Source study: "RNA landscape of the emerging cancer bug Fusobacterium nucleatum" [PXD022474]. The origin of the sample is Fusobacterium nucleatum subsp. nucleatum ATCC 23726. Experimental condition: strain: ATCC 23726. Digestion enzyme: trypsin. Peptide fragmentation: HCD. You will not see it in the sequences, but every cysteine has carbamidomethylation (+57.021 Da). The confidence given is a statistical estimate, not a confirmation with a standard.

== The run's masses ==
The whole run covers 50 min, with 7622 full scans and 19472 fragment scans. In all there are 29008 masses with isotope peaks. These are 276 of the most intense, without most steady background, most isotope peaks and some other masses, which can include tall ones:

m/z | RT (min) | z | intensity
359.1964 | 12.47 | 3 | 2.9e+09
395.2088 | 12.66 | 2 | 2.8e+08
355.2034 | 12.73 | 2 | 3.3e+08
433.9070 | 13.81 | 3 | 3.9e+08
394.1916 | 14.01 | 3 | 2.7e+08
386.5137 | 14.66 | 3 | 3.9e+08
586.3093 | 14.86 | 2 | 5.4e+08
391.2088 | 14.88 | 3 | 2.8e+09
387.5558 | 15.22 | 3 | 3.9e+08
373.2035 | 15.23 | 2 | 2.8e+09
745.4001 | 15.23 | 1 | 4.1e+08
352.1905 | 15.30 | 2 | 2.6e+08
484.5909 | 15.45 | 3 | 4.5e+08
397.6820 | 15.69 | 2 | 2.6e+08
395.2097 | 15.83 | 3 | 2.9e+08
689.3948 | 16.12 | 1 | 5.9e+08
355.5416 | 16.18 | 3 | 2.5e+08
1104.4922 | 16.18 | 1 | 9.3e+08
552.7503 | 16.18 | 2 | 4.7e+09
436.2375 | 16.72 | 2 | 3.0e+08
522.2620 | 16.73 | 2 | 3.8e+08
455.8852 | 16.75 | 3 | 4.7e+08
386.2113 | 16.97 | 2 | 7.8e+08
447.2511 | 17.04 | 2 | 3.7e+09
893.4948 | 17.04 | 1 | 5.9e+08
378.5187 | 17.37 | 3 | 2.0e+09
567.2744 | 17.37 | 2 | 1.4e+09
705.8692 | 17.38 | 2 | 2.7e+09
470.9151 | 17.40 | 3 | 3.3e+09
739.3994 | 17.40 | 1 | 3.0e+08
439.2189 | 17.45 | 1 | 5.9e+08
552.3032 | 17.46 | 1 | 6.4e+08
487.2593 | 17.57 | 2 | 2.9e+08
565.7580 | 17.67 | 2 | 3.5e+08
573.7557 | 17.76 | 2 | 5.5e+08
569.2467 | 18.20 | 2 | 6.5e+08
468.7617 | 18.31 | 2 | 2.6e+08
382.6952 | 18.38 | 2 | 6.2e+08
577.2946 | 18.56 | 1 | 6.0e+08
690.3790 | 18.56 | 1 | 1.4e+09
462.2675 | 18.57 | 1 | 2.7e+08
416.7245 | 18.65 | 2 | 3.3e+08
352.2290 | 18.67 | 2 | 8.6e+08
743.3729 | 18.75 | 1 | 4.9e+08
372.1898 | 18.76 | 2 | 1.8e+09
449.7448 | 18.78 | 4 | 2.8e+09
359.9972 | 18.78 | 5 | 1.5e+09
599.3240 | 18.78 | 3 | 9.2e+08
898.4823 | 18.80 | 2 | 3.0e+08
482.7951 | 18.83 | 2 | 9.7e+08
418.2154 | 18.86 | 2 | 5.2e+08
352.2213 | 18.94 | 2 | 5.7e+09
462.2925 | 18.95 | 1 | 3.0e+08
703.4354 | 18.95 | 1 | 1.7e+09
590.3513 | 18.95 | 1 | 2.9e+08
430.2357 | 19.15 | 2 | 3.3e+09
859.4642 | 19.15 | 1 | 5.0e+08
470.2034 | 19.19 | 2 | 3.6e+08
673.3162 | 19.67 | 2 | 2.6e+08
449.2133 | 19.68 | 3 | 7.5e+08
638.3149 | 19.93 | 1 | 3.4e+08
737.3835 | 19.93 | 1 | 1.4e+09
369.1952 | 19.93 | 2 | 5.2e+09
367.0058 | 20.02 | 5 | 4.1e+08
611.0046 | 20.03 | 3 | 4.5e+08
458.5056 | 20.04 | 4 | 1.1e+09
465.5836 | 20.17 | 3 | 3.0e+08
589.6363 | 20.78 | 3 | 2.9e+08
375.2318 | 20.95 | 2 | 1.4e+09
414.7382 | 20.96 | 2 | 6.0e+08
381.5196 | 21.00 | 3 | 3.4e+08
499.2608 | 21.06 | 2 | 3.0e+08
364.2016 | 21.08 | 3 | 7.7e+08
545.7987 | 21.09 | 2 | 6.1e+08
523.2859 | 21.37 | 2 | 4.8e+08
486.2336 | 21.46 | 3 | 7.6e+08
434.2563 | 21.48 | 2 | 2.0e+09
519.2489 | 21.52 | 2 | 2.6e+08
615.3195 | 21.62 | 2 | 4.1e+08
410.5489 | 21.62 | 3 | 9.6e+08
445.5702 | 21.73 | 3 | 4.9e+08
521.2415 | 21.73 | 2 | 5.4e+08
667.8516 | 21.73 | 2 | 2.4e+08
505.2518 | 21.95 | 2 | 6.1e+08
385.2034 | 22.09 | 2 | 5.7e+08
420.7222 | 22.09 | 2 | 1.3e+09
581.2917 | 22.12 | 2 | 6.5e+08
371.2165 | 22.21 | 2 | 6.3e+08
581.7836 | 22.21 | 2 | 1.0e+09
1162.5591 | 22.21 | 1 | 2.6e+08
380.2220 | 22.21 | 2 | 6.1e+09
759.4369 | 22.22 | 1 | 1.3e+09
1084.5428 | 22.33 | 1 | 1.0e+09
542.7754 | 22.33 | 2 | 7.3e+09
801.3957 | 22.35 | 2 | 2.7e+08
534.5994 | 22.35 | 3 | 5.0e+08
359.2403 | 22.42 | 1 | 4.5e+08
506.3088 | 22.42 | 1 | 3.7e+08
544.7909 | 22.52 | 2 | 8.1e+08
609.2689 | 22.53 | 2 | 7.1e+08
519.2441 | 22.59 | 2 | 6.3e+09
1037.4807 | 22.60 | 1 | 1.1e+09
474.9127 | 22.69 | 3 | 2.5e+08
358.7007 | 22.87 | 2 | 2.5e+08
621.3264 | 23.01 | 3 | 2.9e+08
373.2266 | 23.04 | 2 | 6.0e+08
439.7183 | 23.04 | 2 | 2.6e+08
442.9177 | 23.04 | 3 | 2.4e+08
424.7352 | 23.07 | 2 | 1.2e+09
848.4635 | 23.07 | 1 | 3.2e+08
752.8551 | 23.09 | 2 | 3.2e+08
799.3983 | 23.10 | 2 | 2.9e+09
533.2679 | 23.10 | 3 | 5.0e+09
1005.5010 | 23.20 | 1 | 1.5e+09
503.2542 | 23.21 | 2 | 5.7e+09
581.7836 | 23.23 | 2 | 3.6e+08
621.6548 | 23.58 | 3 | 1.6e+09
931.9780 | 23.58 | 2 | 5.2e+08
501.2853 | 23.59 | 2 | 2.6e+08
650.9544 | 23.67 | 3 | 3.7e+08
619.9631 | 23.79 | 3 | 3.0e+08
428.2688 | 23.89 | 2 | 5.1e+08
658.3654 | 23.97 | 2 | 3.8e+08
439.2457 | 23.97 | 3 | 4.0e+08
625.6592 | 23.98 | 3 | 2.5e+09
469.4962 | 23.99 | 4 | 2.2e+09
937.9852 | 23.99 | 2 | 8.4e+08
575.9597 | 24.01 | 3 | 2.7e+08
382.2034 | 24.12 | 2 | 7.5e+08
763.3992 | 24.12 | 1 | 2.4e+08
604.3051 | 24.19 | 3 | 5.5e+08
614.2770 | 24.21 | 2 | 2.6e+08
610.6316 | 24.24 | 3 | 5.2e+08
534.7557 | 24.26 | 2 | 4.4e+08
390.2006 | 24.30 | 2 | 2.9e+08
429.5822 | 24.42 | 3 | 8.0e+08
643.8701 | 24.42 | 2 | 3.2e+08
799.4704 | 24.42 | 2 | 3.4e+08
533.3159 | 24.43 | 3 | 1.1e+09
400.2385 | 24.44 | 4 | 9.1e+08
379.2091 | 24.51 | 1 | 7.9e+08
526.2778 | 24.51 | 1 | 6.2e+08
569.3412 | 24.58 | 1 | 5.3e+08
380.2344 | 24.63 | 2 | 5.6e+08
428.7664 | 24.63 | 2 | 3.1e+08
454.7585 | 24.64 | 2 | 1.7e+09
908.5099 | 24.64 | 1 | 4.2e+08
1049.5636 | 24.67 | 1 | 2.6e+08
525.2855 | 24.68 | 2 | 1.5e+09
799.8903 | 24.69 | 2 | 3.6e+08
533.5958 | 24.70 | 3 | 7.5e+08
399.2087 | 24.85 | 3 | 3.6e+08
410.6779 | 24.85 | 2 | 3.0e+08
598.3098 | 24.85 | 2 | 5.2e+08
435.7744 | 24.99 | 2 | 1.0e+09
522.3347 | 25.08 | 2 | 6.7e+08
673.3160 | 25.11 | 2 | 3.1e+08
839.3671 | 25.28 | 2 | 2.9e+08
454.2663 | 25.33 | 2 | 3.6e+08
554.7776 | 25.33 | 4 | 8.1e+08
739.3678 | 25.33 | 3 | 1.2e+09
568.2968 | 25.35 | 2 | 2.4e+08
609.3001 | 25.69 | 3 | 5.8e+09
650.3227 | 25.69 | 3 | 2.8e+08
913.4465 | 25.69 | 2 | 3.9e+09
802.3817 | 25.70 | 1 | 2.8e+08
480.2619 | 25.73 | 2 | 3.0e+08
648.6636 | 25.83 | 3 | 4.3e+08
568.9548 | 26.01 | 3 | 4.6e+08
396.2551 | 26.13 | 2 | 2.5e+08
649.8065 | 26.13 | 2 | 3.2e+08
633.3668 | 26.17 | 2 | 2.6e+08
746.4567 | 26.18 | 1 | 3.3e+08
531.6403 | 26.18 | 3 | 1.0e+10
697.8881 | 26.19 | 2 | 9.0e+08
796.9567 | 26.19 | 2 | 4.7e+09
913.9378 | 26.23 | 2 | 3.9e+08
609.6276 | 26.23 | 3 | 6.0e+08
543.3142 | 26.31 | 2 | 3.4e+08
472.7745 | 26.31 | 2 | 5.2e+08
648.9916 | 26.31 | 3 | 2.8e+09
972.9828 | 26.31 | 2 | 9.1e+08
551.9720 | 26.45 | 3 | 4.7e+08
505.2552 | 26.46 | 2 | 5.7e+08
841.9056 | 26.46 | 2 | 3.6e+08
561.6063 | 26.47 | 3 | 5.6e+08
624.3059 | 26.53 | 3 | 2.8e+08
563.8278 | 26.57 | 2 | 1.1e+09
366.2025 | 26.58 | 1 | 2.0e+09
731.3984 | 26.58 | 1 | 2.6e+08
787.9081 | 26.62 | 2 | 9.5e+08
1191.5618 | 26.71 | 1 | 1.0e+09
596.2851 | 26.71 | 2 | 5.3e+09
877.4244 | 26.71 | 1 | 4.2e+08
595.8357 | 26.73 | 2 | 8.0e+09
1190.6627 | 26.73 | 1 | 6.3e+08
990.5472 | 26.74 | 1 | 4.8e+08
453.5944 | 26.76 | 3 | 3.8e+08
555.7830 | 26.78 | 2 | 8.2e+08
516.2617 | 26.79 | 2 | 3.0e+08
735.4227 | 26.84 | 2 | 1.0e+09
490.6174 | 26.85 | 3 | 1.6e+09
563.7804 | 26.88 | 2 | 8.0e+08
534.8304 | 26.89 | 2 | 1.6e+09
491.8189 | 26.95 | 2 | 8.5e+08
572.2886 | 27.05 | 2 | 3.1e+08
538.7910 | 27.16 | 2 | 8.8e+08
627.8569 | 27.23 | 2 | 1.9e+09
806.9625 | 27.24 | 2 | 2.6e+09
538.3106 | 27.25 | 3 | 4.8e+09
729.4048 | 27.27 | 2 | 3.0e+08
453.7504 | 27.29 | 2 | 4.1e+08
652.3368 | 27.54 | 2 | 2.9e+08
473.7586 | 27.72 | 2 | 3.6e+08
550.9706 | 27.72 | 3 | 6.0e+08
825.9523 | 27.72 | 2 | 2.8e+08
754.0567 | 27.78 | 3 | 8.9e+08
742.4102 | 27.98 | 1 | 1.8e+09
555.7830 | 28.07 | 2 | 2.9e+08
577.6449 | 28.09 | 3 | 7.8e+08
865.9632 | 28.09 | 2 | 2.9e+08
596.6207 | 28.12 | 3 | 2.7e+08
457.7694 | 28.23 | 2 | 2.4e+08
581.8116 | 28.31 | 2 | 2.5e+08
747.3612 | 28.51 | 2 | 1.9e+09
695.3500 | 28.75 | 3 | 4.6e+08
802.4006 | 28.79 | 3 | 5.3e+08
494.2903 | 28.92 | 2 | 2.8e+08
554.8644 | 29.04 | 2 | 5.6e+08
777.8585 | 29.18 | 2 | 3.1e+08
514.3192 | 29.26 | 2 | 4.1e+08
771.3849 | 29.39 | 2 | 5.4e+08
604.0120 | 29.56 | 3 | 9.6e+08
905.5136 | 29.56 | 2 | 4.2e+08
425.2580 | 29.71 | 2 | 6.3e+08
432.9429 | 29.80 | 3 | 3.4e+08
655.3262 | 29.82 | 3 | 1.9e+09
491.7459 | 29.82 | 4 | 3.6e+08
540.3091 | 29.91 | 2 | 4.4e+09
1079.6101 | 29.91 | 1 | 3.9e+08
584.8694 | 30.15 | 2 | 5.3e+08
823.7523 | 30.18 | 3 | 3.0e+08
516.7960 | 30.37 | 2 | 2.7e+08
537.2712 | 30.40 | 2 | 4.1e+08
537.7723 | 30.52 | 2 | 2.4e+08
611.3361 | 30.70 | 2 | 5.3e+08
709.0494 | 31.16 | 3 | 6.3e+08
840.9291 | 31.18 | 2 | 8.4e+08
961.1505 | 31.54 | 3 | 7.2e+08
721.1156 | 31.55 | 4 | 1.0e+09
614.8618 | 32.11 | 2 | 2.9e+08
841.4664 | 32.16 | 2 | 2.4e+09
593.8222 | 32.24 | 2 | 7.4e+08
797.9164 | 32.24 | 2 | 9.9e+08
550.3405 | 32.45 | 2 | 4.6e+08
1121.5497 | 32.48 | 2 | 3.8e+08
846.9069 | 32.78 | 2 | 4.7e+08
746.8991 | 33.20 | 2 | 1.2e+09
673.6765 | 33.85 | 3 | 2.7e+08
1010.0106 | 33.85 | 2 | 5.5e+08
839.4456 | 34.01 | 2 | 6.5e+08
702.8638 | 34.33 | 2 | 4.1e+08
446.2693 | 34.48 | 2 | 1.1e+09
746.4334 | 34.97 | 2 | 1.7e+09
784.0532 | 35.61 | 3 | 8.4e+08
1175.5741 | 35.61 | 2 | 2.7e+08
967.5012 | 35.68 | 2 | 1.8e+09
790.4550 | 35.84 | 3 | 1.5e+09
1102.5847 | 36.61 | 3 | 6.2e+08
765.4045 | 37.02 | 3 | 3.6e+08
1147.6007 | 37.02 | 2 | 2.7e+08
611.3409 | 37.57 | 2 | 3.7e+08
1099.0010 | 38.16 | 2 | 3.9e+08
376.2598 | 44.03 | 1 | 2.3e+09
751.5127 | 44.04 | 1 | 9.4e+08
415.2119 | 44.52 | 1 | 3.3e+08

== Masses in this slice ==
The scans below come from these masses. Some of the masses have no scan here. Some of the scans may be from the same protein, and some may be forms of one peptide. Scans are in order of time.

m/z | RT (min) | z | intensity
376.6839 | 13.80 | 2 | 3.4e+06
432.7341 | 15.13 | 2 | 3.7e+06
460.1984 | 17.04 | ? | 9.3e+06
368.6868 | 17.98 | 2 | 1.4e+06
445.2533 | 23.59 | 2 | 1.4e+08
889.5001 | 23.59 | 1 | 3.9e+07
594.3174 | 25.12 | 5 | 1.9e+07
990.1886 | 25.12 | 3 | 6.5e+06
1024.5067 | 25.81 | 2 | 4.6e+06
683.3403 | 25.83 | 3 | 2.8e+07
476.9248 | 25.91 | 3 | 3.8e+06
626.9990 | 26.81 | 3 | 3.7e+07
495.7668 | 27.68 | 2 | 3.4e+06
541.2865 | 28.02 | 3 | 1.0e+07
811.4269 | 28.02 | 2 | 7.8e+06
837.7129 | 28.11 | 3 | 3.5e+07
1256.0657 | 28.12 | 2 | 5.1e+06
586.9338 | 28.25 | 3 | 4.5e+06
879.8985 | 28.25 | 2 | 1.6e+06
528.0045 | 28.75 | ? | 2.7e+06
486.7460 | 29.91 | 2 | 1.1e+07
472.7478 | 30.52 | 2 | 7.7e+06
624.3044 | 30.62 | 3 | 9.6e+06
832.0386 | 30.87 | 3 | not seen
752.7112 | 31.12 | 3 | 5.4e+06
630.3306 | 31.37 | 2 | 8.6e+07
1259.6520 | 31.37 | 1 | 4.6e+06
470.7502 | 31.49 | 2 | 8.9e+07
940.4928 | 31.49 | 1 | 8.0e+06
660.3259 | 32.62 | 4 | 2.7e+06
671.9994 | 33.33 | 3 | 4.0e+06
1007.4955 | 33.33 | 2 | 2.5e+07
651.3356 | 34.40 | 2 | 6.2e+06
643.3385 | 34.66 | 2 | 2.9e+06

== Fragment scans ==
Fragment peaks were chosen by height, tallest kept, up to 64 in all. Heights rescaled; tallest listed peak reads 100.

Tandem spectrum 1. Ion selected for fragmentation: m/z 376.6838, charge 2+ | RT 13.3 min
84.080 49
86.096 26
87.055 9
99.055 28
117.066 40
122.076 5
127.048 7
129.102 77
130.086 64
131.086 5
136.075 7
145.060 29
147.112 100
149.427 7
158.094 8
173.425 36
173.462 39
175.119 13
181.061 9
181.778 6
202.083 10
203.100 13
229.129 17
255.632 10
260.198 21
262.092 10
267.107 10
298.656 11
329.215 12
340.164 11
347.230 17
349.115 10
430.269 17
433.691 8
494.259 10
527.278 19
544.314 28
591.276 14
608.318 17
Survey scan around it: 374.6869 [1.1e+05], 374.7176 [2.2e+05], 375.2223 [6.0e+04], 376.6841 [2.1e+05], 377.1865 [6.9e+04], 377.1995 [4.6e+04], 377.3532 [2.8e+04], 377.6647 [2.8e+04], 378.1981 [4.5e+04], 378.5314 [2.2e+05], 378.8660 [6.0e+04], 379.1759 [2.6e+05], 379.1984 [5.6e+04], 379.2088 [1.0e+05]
Putative peptide: GSNM[+15.9949]SIK (almost certain)
Explained peaks:
84.080	Imm-K-NH3
86.096	Imm-L/I
87.055	Imm-N
117.066	a2
127.048	b2-H2O
129.102	y1-H2O
130.086	y1-NH3
145.060	b2
147.112	y1
202.083	internal SN
260.198	y2
329.215	y3-H2O
347.230	y3
349.115	internal SNM[+15.9949]
430.269	y4-CH4SO
494.259	y4
591.276	y5-NH3
608.318	y5

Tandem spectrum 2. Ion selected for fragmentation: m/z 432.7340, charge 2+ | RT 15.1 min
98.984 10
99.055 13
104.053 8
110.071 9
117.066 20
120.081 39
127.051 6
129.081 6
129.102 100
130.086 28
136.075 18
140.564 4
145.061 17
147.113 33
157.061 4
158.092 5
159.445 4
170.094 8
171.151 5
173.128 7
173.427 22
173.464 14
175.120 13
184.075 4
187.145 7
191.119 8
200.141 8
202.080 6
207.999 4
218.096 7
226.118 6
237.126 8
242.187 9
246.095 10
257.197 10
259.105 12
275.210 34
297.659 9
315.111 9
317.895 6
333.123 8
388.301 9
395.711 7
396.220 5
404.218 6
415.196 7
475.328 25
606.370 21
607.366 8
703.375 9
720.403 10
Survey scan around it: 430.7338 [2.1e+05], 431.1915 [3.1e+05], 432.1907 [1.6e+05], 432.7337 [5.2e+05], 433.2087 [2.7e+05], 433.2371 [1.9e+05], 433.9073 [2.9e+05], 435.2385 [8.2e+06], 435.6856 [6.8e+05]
Compared with scan 1, this peptide measures about 112.10 Da heavier. Shared peaks include scan 1's b2 and y1. Shifted by that mass: scan 1's y4 to 606.370 (y5 here), y5 to 720.403 (y6 here).
Putative peptide: GSNMSIKK (almost certain)
Explained peaks:
104.053	Imm-M
117.066	a2
127.051	b2-H2O
129.102	y1-H2O
130.086	y1-NH3
145.061	b2
147.113	y1
257.197	y2-H2O
259.105	b3
275.210	y2
315.111	internal SNM-H2O
333.123	internal SNM
395.711	y7-NH3++
404.218	y7++
475.328	y4
606.370	y5
703.375	y6-NH3
720.403	y6

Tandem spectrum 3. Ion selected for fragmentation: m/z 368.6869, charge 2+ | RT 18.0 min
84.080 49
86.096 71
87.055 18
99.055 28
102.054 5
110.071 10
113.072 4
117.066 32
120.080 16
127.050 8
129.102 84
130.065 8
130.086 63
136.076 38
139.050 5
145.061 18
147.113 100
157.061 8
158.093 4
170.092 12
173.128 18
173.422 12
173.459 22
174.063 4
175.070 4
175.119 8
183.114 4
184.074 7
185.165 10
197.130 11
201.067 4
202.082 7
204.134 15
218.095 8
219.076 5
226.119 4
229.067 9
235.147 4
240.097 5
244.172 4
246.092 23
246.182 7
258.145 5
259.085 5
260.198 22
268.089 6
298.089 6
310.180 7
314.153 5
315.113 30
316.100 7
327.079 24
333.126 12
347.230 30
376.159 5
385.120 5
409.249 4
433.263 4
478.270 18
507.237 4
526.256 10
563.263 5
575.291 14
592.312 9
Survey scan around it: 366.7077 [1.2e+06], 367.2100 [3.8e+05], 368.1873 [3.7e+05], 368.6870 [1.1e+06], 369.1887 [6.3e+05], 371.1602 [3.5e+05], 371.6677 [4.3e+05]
Relative to scan 1, this peptide measures about 15.99 Da lighter. Shared peaks include that scan's b2, y1, y2 and y3. Shifted by that mass: scan 1's y4 to 478.270, y5 to 592.312.
Putative peptide: GSNMSIK (almost certain)
Explained peaks:
84.080	Imm-K-NH3
86.096	Imm-L/I
87.055	Imm-N
117.066	a2
127.050	b2-H2O
129.102	y1-H2O
130.086	y1-NH3
145.061	b2
147.113	y1
260.198	y2
315.113	internal SNM-H2O
333.126	internal SNM
347.230	y3
478.270	y4
575.291	y5-NH3
592.312	y5

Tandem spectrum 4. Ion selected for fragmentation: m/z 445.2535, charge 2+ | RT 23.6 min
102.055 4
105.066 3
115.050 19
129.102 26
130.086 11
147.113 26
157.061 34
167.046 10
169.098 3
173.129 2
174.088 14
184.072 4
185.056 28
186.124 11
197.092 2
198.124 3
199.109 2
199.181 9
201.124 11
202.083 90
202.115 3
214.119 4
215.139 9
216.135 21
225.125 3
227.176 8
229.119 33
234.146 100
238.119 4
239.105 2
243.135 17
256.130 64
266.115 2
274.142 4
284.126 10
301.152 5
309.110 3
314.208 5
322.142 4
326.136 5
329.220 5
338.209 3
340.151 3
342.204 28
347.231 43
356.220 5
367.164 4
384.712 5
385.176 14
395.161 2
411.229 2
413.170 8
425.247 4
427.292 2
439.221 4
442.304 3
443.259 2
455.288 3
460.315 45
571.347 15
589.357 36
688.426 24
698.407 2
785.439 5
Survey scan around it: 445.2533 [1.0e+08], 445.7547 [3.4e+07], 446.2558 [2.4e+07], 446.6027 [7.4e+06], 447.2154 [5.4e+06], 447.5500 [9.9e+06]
Putative peptide: SNVELLSK (almost certain)
Explained peaks:
102.055	Imm-E
129.102	y1-H2O
130.086	y1-NH3
147.113	y1
173.129	internal LS-CO
174.088	a2
184.072	b2-H2O
185.056	b2-NH3
186.124	internal NV-CO
199.181	internal LL-CO
201.124	internal LS
202.083	b2
214.119	internal NV
215.139	internal EL-CO
216.135	y2-H2O
225.125	internal EL-H2O
227.176	internal LL
229.119	internal VE
234.146	y2
243.135	internal EL
284.126	b3-NH3
301.152	b3
314.208	internal LLS
329.220	y3-H2O
338.209	internal ELL-H2O
342.204	internal VEL
347.231	y3
356.220	internal ELL
413.170	b4-NH3
442.304	y4-H2O
455.288	internal VELL
460.315	y4
571.347	y5-H2O
589.357	y5
688.426	y6
785.439	y7-NH3

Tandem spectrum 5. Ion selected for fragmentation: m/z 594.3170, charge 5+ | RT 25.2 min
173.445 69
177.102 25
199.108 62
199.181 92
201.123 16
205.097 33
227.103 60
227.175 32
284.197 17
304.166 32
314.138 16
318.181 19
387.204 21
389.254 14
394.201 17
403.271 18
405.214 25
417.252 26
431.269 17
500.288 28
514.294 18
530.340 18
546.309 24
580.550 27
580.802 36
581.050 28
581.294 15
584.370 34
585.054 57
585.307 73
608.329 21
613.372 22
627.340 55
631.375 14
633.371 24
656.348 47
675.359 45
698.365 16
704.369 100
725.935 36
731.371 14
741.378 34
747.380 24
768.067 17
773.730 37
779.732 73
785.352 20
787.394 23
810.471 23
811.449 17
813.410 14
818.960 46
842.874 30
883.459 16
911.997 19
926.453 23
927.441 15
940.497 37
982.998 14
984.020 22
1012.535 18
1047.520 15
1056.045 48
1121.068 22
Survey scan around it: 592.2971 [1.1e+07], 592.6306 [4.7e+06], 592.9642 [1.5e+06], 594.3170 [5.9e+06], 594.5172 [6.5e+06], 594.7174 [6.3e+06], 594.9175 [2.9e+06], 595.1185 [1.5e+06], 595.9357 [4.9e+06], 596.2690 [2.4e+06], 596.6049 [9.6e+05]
Putative peptide: IIGFVTPESGSGGEGEGKGNRKPEPLNIK (almost certain)
Explained peaks:
177.102	internal GF-CO
199.108	internal TP
199.181	a2
201.123	internal VT
205.097	internal GF
227.103	internal PE
227.175	b2
284.197	b3
304.166	internal GFV
318.181	internal IGF
403.271	a4
405.214	internal GFVT
417.252	internal IGFV
431.269	b4
530.340	b5
546.309	y15+++
584.370	y5
608.329	y17+++
613.372	b6-H2O
627.340	y18+++
631.375	b6
633.371	y11++
656.348	y19+++
675.359	y20+++
704.369	y21+++
725.935	y13++
747.380	y22+++
779.732	y23+++
810.471	y7
813.410	y24+++
818.960	y15++
911.997	y17++
940.497	y18++
984.020	y19++
1012.535	y20++
1047.520	y21-NH3++
1056.045	y21++

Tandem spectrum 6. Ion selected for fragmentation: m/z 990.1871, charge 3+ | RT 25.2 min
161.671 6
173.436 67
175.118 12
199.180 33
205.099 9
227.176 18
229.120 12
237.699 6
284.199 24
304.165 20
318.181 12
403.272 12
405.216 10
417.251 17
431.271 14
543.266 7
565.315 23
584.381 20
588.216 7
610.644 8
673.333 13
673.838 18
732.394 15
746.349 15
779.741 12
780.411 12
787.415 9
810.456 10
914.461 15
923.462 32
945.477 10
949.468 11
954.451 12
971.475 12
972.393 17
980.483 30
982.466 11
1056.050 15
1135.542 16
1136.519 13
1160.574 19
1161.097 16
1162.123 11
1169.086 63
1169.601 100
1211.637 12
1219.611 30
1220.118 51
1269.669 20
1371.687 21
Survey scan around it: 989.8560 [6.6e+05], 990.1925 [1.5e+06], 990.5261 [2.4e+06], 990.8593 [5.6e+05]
Putative peptide: IIGFVTPESGSGGEGEGKGN[+0.9840]RKPEPLNIK (about even)
Explained peaks:
199.180	a2
227.176	b2
284.199	b3
304.165	internal GFV
403.272	a4
405.216	internal GFVT
417.251	internal IGFV
431.271	b4
584.381	y5
810.456	y7
1160.574	y23-H2O++
1161.097	y23-NH3++
1169.601	y23++
1220.118	y24++
1269.669	y25++
1371.687	y27++

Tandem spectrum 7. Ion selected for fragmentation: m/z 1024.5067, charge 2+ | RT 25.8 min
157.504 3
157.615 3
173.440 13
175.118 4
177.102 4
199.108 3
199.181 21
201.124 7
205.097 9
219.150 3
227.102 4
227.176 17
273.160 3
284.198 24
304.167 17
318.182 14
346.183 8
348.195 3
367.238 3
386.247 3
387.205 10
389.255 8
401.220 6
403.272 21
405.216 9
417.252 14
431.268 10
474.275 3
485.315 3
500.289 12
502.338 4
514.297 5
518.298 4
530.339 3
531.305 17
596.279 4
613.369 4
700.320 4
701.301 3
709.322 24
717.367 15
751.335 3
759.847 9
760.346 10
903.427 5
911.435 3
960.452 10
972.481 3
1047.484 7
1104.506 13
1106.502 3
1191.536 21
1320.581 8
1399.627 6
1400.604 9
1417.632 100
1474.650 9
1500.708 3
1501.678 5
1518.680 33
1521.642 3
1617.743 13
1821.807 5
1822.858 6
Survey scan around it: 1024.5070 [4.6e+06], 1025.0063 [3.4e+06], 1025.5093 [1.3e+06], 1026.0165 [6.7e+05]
Against scan 5, this peptide measures about 919.55 Da lighter. The peaks in common include that scan's b2, b3, b4 and b5. Shifted by that mass, divided by the ion's charge: scan 5's y21++ to 596.279 (y13++ here).
Putative peptide: IIGFVTPESGSGGEGEGKGNR (almost certain)
Explained peaks:
175.118	y1
177.102	internal GF-CO
199.108	internal TP
199.181	a2
201.124	internal VT
205.097	internal GF
227.102	internal PE
227.176	b2
284.198	b3
304.167	internal GFV
318.182	internal IGF
346.183	y3
348.195	internal FVT
403.272	a4
405.216	internal GFVT
417.252	internal IGFV
431.268	b4
474.275	y4
502.338	a5
530.339	b5
531.305	y5
596.279	y13++
613.369	b6-H2O
700.320	y15-H2O++
709.322	y15++
717.367	y7
751.335	y16-NH3++
759.847	y16++
760.346	y16++ 13C
903.427	y9
911.435	y19++
960.452	y10
1047.484	y11
1104.506	y12
1191.536	y13
1320.581	y14
1399.627	y15-H2O
1400.604	y15-NH3
1417.632	y15
1501.678	y16-NH3
1518.680	y16
1617.743	y17
1821.807	y19

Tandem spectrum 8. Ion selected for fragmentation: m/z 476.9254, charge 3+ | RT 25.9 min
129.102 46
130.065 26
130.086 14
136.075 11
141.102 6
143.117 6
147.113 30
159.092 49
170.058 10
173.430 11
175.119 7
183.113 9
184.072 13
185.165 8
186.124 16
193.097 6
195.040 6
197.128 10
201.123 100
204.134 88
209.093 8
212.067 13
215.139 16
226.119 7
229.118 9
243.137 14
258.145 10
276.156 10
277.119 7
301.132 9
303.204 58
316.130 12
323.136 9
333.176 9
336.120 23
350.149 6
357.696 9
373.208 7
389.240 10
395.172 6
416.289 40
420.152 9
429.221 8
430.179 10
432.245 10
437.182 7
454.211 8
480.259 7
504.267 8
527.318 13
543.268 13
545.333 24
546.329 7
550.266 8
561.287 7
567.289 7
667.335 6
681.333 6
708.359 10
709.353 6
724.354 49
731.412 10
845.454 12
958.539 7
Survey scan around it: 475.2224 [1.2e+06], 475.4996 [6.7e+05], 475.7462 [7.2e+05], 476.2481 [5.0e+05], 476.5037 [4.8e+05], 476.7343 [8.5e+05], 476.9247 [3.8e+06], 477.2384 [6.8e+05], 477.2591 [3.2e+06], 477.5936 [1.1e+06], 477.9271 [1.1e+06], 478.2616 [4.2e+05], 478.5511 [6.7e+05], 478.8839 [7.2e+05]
Putative peptide: NNNKINWEIVGK (almost certain)
Explained peaks:
129.102	y1-H2O
130.086	y1-NH3
147.113	y1
159.092	Imm-W
186.124	y2-H2O
204.134	y2
212.067	b2-NH3
303.204	y3
357.696	y6-NH3++
416.289	y4
454.211	b4-NH3
527.318	y5-H2O
545.333	y5
567.289	b5-NH3
681.333	b6-NH3
731.412	y6
845.454	y7
958.539	y8
Further peaks fit a co-eluting peptide: DLGYDLEK [z=2] - b2 229.118, y2 276.156, y3 389.240, y4 504.267, y5 667.335, y6 724.354

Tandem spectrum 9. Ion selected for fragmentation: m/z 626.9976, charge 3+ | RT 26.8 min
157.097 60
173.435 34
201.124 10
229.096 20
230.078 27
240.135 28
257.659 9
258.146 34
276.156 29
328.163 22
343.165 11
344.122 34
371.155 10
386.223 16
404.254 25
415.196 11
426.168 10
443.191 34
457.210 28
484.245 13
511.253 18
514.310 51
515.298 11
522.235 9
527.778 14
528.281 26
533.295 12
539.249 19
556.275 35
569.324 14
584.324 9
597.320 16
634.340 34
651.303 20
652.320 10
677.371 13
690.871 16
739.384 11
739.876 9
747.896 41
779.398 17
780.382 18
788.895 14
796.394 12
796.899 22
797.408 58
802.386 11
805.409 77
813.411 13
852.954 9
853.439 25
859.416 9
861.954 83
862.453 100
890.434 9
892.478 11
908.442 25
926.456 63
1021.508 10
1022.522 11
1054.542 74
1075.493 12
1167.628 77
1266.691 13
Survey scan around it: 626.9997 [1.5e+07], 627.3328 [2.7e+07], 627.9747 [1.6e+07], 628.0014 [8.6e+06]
Putative peptide: GVLDNNVIKEYTEKEK (almost certain)
Explained peaks:
157.097	b2
229.096	internal NN
230.078	internal DN
258.146	y2-H2O
276.156	y2
328.163	internal NNV
343.165	internal LDN
344.122	internal DNN
404.254	y3
443.191	internal DNNV
527.778	y8++
533.295	y4
584.324	y9++
634.340	y5
690.871	y11++
739.384	y12-NH3++
747.896	y12++
779.398	y6-H2O
780.382	y6-NH3
796.394	y13-H2O++
796.899	y13-NH3++
797.408	y6
805.409	y13++
852.954	y14-H2O++
853.439	y14-NH3++
861.954	y14++
862.453	y14++ 13C
908.442	y7-H2O
926.456	y7
1054.542	y8
1167.628	y9
1266.691	y10

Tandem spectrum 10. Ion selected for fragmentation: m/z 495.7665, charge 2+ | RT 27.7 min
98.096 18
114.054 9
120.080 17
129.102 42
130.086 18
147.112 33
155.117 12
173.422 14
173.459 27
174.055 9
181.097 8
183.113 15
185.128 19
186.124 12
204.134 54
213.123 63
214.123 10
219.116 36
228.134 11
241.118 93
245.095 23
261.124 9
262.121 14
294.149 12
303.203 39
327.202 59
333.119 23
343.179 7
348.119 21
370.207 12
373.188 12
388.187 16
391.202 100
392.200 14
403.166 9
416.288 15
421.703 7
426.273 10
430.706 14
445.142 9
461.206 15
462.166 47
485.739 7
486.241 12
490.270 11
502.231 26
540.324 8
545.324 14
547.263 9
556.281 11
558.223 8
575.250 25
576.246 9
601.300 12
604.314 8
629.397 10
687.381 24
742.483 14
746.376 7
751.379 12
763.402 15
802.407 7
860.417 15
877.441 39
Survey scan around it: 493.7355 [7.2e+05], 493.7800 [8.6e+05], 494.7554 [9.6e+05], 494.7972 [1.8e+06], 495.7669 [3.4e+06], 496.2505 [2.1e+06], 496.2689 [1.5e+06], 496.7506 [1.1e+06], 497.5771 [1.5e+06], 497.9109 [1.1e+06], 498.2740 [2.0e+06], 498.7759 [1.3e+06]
Compared with scan 8, the neutral mass is about 438.24 Da lighter. The peaks in common include scan 8's y1, y2, y3, y4 and y5.
Putative peptide: INW[+31.9898]EIVGK (highly likely)
Explained peaks:
129.102	y1-H2O
130.086	y1-NH3
147.112	y1
186.124	y2-H2O
204.134	y2
228.134	b2
303.203	y3
416.288	y4
430.706	y7-NH3++
461.206	internal W[+31.9898]EI
462.166	internal NW[+31.9898]E
545.324	y5
558.223	b4-NH3
575.250	b4
746.376	y6-NH3
763.402	y6
860.417	y7-NH3
877.441	y7

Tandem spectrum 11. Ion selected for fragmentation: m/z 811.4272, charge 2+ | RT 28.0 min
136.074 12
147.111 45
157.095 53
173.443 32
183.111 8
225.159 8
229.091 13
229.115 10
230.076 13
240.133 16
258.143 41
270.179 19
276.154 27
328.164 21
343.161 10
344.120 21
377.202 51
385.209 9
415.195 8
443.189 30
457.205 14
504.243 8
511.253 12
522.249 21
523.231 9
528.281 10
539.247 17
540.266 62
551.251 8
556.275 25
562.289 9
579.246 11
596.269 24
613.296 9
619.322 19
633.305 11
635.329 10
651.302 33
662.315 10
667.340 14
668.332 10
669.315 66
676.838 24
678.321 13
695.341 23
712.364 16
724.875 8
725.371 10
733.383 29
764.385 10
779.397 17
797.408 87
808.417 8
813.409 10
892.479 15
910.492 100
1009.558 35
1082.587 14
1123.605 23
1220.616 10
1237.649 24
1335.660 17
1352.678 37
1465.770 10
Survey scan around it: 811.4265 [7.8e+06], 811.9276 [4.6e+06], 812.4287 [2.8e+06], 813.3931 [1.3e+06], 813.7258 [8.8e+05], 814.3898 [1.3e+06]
Against scan 9, the neutral mass is about 257.13 Da lighter. Recurring here: that scan's b2 and y2. Shifted by that mass: that scan's y5 to 377.202 (y3 here), y6 to 540.266 (y4 here), y7 to 669.315 (y5 here), y8 to 797.408 (y6 here), y9 to 910.492 (y7 here).
Putative peptide: GVLDNNVIKEYTEK (almost certain)
Explained peaks:
136.074	Imm-Y
147.111	y1
157.095	b2
230.076	internal DN
258.143	y2-H2O
270.179	b3
276.154	y2
328.164	internal NNV
343.161	internal LDN
344.120	internal DNN
377.202	y3
385.209	b4
443.189	internal DNNV
457.205	internal LDNN
522.249	y4-H2O
523.231	y4-NH3
540.266	y4
596.269	b6-NH3
613.296	b6
619.322	y10++
651.302	y5-H2O
668.332	y11-NH3++
669.315	y5
676.838	y11++
695.341	b7-NH3
712.364	b7
724.875	y12-NH3++
725.371	y12-NH3++ 13C
733.383	y12++
779.397	y6-H2O
797.408	y6
808.417	b8-NH3
892.479	y7-H2O
910.492	y7
1009.558	y8
1082.587	b10
1123.605	y9
1220.616	y10-NH3
1237.649	y10
1335.660	y11-NH3
1352.678	y11
1465.770	y12

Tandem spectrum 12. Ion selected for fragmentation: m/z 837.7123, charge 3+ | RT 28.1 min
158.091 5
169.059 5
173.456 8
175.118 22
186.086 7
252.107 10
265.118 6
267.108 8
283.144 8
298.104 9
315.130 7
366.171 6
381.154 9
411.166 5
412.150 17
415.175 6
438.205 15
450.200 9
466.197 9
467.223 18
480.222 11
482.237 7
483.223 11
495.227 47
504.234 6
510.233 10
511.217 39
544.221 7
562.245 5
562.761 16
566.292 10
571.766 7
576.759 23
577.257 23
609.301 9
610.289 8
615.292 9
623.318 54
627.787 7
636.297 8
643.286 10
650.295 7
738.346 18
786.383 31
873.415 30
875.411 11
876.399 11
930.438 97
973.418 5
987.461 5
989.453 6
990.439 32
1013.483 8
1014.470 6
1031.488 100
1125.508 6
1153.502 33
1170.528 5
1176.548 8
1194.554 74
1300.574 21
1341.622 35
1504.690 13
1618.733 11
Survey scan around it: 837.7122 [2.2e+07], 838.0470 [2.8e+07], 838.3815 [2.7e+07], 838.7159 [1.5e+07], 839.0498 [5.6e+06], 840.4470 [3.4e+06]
Putative peptide: QGENVVEHNYFYTGSYGVYER (almost certain)
Explained peaks:
158.091	a2
169.059	b2-NH3
175.118	y1
186.086	b2
265.118	internal YT
267.108	internal EH
298.104	b3-NH3
315.130	b3
381.154	internal EHN
411.166	b4-H2O
412.150	b4-NH3
415.175	internal HNY
438.205	b8-H2O++
450.200	y3-NH3
467.223	y3
480.222	internal VEHN
483.223	internal YGVY
495.227	b9-H2O++
504.234	b9++
510.233	b5-H2O
511.217	b5-NH3
544.221	internal EHNY
562.245	internal HNYF
566.292	y4
576.759	b10-H2O++
577.257	b10-NH3++
609.301	b6-H2O
610.289	b6-NH3
623.318	y5
650.295	b11-H2O++
738.346	b7-H2O
786.383	y6
873.415	y7
875.411	b8-H2O
876.399	b8-NH3
930.438	y8
973.418	b17++
989.453	b9-H2O
990.439	b9-NH3
1013.483	y9-H2O
1014.470	y9-NH3
1031.488	y9
1153.502	b10-NH3
1170.528	b10
1176.548	y10-H2O
1194.554	y10
1300.574	b11-NH3
1341.622	y11
1504.690	y12
1618.733	y13

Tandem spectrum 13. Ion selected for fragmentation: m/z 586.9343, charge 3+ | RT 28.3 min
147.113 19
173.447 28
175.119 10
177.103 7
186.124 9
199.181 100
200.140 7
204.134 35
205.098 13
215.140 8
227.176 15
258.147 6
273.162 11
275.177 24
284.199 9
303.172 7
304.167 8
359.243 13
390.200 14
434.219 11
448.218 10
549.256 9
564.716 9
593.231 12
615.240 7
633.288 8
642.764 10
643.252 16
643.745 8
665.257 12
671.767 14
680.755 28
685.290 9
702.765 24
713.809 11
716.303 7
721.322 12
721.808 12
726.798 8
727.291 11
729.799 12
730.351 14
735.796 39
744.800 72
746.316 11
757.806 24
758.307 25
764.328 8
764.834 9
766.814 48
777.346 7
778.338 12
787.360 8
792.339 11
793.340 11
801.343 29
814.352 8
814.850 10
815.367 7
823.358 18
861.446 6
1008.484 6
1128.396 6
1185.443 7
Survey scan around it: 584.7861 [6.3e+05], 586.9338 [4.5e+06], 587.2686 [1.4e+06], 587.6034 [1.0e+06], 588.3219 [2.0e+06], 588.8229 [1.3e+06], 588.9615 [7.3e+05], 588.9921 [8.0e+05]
Against scan 7, this peptide measures about 289.22 Da lighter. The peaks in common include that scan's b2 and b3. Moved by the same mass, divided by the ion's charge: that scan's y15 to 1128.396 (y12 here), y15++ to 564.716 (y12++ here), y16++ to 615.240 (y13++ here), y19++ to 766.814 (y16++ here).
Putative peptide: IIGFVTPESGSGGEGEGK plus a calcium ion in place of two protons (+37.947 Da), site not determined (highly likely)
Explained peaks:
147.113	y1
186.124	y2-H2O
199.181	a2
204.134	y2
227.176	b2
284.199	b3
304.167	internal GFV
390.200	y4
564.716	y12++
615.240	y13++
633.288	y7
729.799	y15-NH3++
757.806	y16-H2O++
758.307	y16-NH3++
766.814	y16++
777.346	y9
814.352	y17-H2O++
814.850	y17-NH3++
823.358	y17++
1128.396	y12

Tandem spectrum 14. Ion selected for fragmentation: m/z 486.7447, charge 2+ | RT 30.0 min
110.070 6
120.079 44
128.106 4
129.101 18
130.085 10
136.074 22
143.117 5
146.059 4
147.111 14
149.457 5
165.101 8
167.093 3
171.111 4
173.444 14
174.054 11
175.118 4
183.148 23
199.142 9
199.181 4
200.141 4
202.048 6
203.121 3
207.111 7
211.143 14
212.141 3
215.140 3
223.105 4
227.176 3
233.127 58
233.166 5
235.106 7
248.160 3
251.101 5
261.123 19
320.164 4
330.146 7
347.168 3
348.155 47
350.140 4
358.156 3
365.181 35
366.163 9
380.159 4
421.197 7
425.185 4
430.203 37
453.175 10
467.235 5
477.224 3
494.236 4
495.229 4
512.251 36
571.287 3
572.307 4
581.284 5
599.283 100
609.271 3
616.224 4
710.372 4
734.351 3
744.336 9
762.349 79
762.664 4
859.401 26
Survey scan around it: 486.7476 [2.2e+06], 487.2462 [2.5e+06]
Putative peptide: LPYSFW[+31.9898]K (highly likely)
Explained peaks:
120.079	Imm-F
129.101	y1-H2O
130.085	y1-NH3
136.074	Imm-Y
147.111	y1
183.148	a2
207.111	internal SF-CO
211.143	b2
233.127	internal PY-CO
235.106	internal SF
251.101	internal YS
261.123	internal PY
348.155	y2-NH3
365.181	y2
421.197	y6-H2O++
430.203	y6++
453.175	internal SFW[+31.9898]
495.229	y3-NH3
512.251	y3
599.283	y4
744.336	y5-H2O
762.349	y5
859.401	y6

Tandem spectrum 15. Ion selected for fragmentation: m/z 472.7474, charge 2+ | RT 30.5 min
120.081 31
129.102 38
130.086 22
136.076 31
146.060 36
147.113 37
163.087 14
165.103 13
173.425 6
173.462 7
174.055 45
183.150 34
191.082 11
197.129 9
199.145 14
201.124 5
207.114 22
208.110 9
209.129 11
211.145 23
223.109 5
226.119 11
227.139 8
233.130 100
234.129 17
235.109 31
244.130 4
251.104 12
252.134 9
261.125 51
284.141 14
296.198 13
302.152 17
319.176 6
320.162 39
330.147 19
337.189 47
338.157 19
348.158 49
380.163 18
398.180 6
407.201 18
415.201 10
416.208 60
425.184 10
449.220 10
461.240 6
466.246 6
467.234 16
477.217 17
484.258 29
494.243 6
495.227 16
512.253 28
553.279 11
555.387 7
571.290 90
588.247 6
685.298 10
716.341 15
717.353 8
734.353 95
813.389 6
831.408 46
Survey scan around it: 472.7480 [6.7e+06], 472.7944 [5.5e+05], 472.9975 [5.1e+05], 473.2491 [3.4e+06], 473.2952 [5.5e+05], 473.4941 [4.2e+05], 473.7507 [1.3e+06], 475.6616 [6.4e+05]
Against scan 14, the neutral mass is about 27.99 Da lighter. Recurring here: scan 14's b2 and y1. Moved by the same mass: scan 14's y2 to 337.189, y3 to 484.258, y4 to 571.290, y5 to 734.353, y6 to 831.408.
Putative peptide: LPYSFW[+3.9949]K (highly likely)
Explained peaks:
120.081	Imm-F
129.102	y1-H2O
130.086	y1-NH3
136.076	Imm-Y
147.113	y1
183.150	a2
207.114	internal SF-CO
211.145	b2
223.109	internal YS-CO
233.130	internal PY-CO
235.109	internal SF
251.104	internal YS
261.125	internal PY
319.176	y2-H2O
320.162	y2-NH3
330.147	internal PYS-H2O
337.189	y2
348.158	internal PYS
407.201	y6-H2O++
416.208	y6++
425.184	internal SFW[+3.9949]
461.240	b4
466.246	y3-H2O
467.234	y3-NH3
484.258	y3
495.227	internal PYSF
553.279	y4-H2O
571.290	y4
588.247	internal YSFW[+3.9949]
685.298	internal PYSFW[+3.9949]
716.341	y5-H2O
734.353	y5
813.389	y6-H2O
831.408	y6

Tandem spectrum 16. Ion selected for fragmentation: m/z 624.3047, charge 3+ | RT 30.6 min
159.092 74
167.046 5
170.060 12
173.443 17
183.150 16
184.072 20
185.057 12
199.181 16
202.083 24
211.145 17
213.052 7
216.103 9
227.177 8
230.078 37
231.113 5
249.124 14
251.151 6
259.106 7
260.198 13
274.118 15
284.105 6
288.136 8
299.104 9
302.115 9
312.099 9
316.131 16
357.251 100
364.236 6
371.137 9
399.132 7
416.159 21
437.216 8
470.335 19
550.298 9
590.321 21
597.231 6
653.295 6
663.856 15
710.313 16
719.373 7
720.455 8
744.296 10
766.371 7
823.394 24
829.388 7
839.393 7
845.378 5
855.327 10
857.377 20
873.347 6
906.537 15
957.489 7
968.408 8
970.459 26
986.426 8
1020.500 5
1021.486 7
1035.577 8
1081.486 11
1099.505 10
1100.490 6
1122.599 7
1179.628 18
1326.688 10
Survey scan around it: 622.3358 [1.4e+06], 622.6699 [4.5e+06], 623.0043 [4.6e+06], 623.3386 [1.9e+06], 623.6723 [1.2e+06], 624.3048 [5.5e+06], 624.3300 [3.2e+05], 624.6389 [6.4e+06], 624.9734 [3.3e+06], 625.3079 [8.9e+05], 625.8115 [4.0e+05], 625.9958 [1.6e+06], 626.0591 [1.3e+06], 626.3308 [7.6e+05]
Putative peptide: NDWEFGSEGEHIIPLK (almost certain)
Explained peaks:
159.092	Imm-W
183.150	internal IP-CO
199.181	internal II-CO
202.083	a2
211.145	internal IP
213.052	b2-NH3
227.177	internal II
230.078	b2
251.151	internal HI
260.198	y2
274.118	internal DW-CO
288.136	internal WE-CO
302.115	internal DW
316.131	internal WE
357.251	y3
364.236	internal HII
399.132	b3-NH3
416.159	b3
437.216	internal GEHI
470.335	y4
590.321	y11++
663.856	y12++
719.373	y13-H2O++
906.537	y8
1035.577	y9
1122.599	y10
1179.628	y11
1326.688	y12

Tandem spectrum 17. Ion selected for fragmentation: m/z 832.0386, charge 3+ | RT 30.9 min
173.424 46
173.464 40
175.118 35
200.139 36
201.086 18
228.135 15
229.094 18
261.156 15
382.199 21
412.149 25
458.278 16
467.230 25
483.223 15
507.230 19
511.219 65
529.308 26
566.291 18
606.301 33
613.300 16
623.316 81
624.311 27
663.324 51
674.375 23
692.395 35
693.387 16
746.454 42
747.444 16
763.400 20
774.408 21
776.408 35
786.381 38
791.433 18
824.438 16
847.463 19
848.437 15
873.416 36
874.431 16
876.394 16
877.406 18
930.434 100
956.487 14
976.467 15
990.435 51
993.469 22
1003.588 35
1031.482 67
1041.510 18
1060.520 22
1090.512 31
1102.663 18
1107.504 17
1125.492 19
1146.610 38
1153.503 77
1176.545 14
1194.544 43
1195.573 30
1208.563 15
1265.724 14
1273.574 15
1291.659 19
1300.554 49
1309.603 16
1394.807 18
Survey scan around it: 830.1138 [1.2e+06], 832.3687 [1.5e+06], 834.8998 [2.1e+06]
Relative to scan 12, the neutral mass is about 17.02 Da lighter. Recurring here: scan 12's y3, y4, y5, y6, y7, y8, y9 and y10. Moved by the same mass: scan 12's b10 to 1153.503.
Putative peptide: [-17.0265]-QGENVVEHNYFYTGSYGVYER (almost certain)
Explained peaks:
175.118	y1
412.149	b4
467.230	y3
483.223	a5
507.230	y9-H2O++
511.219	b5
566.291	y4
623.316	y5
786.381	y6
873.416	y7
876.394	b8
930.434	y8
990.435	b9
1031.482	y9
1153.503	b10
1176.545	y10-H2O
1194.544	y10
1300.554	b11

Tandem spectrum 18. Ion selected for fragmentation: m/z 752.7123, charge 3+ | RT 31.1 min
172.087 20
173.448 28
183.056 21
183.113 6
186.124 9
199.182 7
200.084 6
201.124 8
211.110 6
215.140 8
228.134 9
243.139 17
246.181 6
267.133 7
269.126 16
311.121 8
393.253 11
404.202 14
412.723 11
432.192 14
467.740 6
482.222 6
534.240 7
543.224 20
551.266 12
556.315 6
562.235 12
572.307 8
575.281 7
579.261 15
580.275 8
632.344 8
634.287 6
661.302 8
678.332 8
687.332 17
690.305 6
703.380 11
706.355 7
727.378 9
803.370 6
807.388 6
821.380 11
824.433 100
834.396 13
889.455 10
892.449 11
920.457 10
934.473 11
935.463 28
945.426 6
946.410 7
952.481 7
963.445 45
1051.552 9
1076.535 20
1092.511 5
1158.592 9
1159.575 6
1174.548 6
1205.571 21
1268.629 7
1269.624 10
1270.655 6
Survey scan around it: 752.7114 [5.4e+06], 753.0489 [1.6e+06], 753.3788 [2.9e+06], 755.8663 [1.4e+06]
Putative peptide: NKTVEDFEIEVQPGNYFVK (almost certain)
Explained peaks:
183.113	internal TV-H2O
201.124	internal TV
228.134	internal VQ
246.181	y2
269.126	internal PGN
393.253	y3
404.202	y7-NH3++
412.723	y7++
432.192	internal PGNY
482.222	b8++
556.315	y4
572.307	b5
579.261	internal PGNYF
687.332	b6
727.378	y6
807.388	y7-NH3
824.433	y7
834.396	b7
935.463	y8-NH3
945.426	b8-H2O
946.410	b8-NH3
952.481	y8
963.445	b8
1051.552	y9
1076.535	b9
1205.571	b10

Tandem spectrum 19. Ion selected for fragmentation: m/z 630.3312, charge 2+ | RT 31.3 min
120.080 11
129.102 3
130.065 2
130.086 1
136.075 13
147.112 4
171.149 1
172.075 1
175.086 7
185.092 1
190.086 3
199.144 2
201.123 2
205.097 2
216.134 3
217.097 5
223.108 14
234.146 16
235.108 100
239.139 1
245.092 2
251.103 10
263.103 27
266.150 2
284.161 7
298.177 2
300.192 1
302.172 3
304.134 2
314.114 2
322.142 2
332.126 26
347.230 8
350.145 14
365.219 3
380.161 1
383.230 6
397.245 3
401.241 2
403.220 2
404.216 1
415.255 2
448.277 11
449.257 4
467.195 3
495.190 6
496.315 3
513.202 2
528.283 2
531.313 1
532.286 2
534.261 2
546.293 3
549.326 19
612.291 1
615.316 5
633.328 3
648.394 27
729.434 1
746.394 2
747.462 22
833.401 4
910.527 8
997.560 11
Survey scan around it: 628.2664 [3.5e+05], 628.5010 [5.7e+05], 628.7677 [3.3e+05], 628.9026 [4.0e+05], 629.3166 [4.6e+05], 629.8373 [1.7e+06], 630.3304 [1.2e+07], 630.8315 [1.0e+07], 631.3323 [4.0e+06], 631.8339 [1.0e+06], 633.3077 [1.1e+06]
Putative peptide: DFSYVVTTISK (almost certain)
Explained peaks:
120.080	Imm-F
129.102	y1-H2O
130.086	y1-NH3
136.075	Imm-Y
147.112	y1
171.149	internal VV-CO
199.144	internal VV
201.123	internal VT
216.134	y2-H2O
223.108	internal SY-CO
234.146	y2
235.108	a2
245.092	b2-H2O
251.103	internal SY
263.103	b2
284.161	internal VTT-H2O
300.192	internal VVT
302.172	internal VTT
322.142	a3
332.126	b3-H2O
347.230	y3
401.241	internal VVTT
403.220	internal TTIS
415.255	internal VTTI
448.277	y4
495.190	b4-H2O
513.202	b4
531.313	y5-H2O
549.326	y5
648.394	y6
747.462	y7
910.527	y8
997.560	y9

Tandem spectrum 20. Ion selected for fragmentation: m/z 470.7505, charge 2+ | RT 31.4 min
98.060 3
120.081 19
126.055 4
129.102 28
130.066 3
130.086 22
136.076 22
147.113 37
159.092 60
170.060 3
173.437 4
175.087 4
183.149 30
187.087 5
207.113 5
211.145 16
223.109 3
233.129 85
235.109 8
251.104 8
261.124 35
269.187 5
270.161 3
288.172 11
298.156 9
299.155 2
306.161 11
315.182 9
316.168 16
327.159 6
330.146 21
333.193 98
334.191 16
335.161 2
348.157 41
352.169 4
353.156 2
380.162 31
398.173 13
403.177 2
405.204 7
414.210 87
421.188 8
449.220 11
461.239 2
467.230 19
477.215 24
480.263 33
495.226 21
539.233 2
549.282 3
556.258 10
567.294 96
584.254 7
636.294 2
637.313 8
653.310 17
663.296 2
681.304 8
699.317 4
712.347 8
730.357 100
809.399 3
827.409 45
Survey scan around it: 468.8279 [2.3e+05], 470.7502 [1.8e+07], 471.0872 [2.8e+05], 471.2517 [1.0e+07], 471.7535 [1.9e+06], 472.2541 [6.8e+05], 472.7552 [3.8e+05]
Against scan 15, the neutral mass is about 3.99 Da lighter. Recurring here: that scan's b2, b4 and y1. Moved by the same mass: scan 15's y2 to 333.193, y3 to 480.263, y4 to 567.294, y5 to 730.357, y6 to 827.409.
Putative peptide: LPYSFWK (almost certain)
Explained peaks:
120.081	Imm-F
129.102	y1-H2O
130.086	y1-NH3
136.076	Imm-Y
147.113	y1
159.092	Imm-W
183.149	a2
207.113	internal SF-CO
211.145	b2
223.109	internal YS-CO
233.129	internal PY-CO
235.109	internal SF
251.104	internal YS
261.124	internal PY
315.182	y2-H2O
316.168	y2-NH3
330.146	internal PYS-H2O
333.193	y2
348.157	internal PYS
380.162	internal YSF-H2O
398.173	internal YSF
403.177	internal SFW-H2O
405.204	y6-H2O++
414.210	y6++
421.188	internal SFW
461.239	b4
480.263	y3
495.226	internal PYSF
549.282	y4-H2O
567.294	y4
584.254	internal YSFW
681.304	internal PYSFW
712.347	y5-H2O
730.357	y5
809.399	y6-H2O
827.409	y6

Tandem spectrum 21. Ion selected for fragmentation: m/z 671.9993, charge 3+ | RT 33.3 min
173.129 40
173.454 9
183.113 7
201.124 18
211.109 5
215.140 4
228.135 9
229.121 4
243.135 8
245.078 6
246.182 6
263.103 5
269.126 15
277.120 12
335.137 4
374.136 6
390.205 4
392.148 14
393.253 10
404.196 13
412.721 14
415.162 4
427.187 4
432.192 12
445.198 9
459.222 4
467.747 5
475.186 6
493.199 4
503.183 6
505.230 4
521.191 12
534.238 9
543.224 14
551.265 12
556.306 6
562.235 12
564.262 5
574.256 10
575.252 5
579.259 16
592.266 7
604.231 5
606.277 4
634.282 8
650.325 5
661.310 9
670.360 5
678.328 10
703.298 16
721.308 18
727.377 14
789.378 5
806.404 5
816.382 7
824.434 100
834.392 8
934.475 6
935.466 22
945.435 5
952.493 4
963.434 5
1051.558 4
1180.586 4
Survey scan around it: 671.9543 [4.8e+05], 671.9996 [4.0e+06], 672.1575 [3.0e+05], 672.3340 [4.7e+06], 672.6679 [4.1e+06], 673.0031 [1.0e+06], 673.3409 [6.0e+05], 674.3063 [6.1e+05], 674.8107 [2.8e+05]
Compared with scan 18, this peptide measures about 242.14 Da lighter. Recurring here: scan 18's y2, y3, y6, y7, y7++, y8 and y9. Moved by the same mass: that scan's b6 to 445.198 (b4 here), b7 to 592.266 (b5 here), b8 to 721.308 (b6 here), b9 to 834.392 (b7 here), b10 to 963.434 (b8 here).
Putative peptide: TVEDFEIEVQPGNYFVK (almost certain)
Explained peaks:
173.129	a2
183.113	b2-H2O
201.124	b2
211.109	internal VE-H2O
215.140	internal EI-CO
228.135	internal VQ
229.121	internal VE
243.135	internal EI
245.078	internal ED
246.182	y2
263.103	internal DF
269.126	internal PGN
277.120	internal FE
335.137	internal GNY
374.136	internal EDF-H2O
390.205	internal FEI
392.148	internal EDF
393.253	y3
412.721	y7++
427.187	b4-H2O
432.192	internal PGNY
445.198	b4
505.230	internal DFEI
521.191	internal EDFE
574.256	b5-H2O
579.259	internal PGNYF
592.266	b5
670.360	y5
678.328	internal PGNYFV
703.298	b6-H2O
721.308	b6
727.377	y6
816.382	b7-H2O
824.434	y7
834.392	b7
935.466	y8-NH3
945.435	b8-H2O
952.493	y8
963.434	b8
1051.558	y9

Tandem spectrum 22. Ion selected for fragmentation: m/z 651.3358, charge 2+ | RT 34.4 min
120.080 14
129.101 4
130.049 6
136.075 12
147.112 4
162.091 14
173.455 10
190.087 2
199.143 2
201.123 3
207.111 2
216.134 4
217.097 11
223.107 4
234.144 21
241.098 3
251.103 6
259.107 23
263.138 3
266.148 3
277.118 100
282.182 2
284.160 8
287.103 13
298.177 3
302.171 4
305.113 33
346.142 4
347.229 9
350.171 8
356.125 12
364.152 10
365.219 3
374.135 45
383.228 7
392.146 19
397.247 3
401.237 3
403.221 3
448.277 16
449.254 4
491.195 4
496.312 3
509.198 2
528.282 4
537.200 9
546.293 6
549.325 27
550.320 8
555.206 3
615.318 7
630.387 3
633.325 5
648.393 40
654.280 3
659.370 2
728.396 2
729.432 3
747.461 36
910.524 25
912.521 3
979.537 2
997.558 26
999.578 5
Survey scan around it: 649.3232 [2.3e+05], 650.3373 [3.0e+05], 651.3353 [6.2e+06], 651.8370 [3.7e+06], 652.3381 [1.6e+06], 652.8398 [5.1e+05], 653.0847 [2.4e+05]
Putative peptide: DFEYVVTTISK (almost certain)
Explained peaks:
120.080	Imm-F
129.101	y1-H2O
136.075	Imm-Y
147.112	y1
199.143	internal VV
201.123	internal VT
216.134	y2-H2O
234.144	y2
259.107	internal FE-H2O
263.138	internal YV
277.118	internal FE
284.160	internal VTT-H2O
302.171	internal VTT
347.229	y3
364.152	a3
374.135	b3-H2O
392.146	b3
401.237	internal VVTT
403.221	internal TTIS
448.277	y4
537.200	b4-H2O
549.325	y5
555.206	b4
630.387	y6-H2O
648.393	y6
654.280	b5
747.461	y7
910.524	y8

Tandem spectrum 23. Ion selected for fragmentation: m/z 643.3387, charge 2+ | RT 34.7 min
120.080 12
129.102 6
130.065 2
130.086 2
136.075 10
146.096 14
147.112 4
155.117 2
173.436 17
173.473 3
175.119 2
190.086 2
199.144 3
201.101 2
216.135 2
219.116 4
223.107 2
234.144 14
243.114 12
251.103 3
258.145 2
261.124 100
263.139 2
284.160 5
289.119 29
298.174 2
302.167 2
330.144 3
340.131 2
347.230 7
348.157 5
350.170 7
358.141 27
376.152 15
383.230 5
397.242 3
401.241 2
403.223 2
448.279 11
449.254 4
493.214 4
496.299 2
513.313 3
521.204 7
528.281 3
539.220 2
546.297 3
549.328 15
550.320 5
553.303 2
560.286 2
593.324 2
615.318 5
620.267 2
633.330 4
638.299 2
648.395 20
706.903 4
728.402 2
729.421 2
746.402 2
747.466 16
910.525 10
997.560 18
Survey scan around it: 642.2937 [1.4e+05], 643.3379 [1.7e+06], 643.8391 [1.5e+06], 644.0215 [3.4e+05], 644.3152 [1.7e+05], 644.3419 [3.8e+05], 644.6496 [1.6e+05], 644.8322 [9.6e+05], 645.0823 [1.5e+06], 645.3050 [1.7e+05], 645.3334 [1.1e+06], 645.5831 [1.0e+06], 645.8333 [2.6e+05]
Compared with scan 19, this peptide measures about 26.02 Da heavier. The peaks in common include that scan's y2, y3, y4, y5, y6, y7, y8 and y9. Moved by the same mass: scan 19's b2 to 289.119, b4 to 539.220.
Putative peptide: [+26.0157]-DFSYVVTTISK (highly likely)
Explained peaks:
120.080	Imm-F
129.102	y1-H2O
130.086	y1-NH3
136.075	Imm-Y
147.112	y1
199.144	internal VV
216.135	y2-H2O
223.107	internal SY-CO
234.144	y2
251.103	internal SY
261.124	a2
263.139	internal YV
289.119	b2
347.230	y3
348.157	a3
350.170	internal SYV
358.141	b3-H2O
376.152	b3
401.241	internal VVTT
403.223	internal TTIS
448.279	y4
521.204	b4-H2O
539.220	b4
549.328	y5
620.267	b5-H2O
648.395	y6
747.466	y7
910.525	y8
997.560	y9

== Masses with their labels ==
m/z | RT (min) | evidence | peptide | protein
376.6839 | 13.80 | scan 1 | GSNM[+15.9949]SIK | YARHG domain-containing protein (D5RDF3)
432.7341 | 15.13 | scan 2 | GSNMSIKK | YARHG domain-containing protein (D5RDF3)
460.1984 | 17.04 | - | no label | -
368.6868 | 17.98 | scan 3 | GSNMSIK | YARHG domain-containing protein (D5RDF3)
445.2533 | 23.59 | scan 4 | SNVELLSK | YARHG domain-containing protein (D5RDF3)
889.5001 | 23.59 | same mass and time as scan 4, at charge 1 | SNVELLSK | YARHG domain-containing protein (D5RDF3)
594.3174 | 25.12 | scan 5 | IIGFVTPESGSGGEGEGKGNRKPEPLNIK | YARHG domain-containing protein (D5RDF3)
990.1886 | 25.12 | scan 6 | IIGFVTPESGSGGEGEGKGN[+0.9840]RKPEPLNIK (only a guess) | YARHG domain-containing protein (D5RDF3), if the peptide is right
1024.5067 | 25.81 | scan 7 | IIGFVTPESGSGGEGEGKGNR | YARHG domain-containing protein (D5RDF3)
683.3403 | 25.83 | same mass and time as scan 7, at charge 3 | IIGFVTPESGSGGEGEGKGNR | YARHG domain-containing protein (D5RDF3)
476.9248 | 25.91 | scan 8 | NNNKINWEIVGK | YARHG domain-containing protein (D5RDF3)
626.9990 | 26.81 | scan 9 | GVLDNNVIKEYTEKEK | YARHG domain-containing protein (D5RDF3)
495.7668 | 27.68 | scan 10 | INW[+31.9898]EIVGK | YARHG domain-containing protein (D5RDF3)
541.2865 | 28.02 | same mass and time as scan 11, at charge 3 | GVLDNNVIKEYTEK | YARHG domain-containing protein (D5RDF3)
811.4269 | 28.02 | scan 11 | GVLDNNVIKEYTEK | YARHG domain-containing protein (D5RDF3)
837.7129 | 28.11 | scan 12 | QGENVVEHNYFYTGSYGVYER | YARHG domain-containing protein (D5RDF3)
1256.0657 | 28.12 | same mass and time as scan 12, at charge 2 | QGENVVEHNYFYTGSYGVYER | YARHG domain-containing protein (D5RDF3)
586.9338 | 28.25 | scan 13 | IIGFVTPESGSGGEGEGK + a calcium ion in place of two protons (+37.947 Da) (site open) | YARHG domain-containing protein (D5RDF3)
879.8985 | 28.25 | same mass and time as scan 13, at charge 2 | IIGFVTPESGSGGEGEGK and a calcium ion in place of two protons (+37.947 Da), position not fixed by the fragments | YARHG domain-containing protein (D5RDF3)
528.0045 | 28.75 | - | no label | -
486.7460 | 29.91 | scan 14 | LPYSFW[+31.9898]K | YARHG domain-containing protein (D5RDF3)
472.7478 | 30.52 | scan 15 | LPYSFW[+3.9949]K | YARHG domain-containing protein (D5RDF3)
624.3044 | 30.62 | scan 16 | NDWEFGSEGEHIIPLK | YARHG domain-containing protein (D5RDF3)
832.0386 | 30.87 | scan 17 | [-17.0265]-QGENVVEHNYFYTGSYGVYER | YARHG domain-containing protein (D5RDF3)
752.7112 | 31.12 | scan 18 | NKTVEDFEIEVQPGNYFVK | YARHG domain-containing protein (D5RDF3)
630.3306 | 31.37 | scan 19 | DFSYVVTTISK | YARHG domain-containing protein (D5RDF3)
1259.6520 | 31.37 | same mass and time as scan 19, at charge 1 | DFSYVVTTISK | YARHG domain-containing protein (D5RDF3)
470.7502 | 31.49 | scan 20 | LPYSFWK | YARHG domain-containing protein (D5RDF3)
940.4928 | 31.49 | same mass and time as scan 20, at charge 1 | LPYSFWK | YARHG domain-containing protein (D5RDF3)
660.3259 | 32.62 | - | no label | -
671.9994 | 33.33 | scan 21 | TVEDFEIEVQPGNYFVK | YARHG domain-containing protein (D5RDF3)
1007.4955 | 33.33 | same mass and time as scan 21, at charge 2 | TVEDFEIEVQPGNYFVK | YARHG domain-containing protein (D5RDF3)
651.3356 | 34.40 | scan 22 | DFEYVVTTISK | a variant or close relative of YARHG domain-containing protein (D5RDF3)
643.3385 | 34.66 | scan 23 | [+26.0157]-DFSYVVTTISK | YARHG domain-containing protein (D5RDF3)

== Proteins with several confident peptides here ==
- Scans 1, 2, 3, 4, 5, 7, 8, 9, 10, 11, 12, 13, 14, 15, 16, 17, 18, 19, 20, 21, 22 and 23: 17 peptides of YARHG domain-containing protein (HMPREF0397_1238, D5RDF3) or of its close relatives. Scan 6 may belong here too.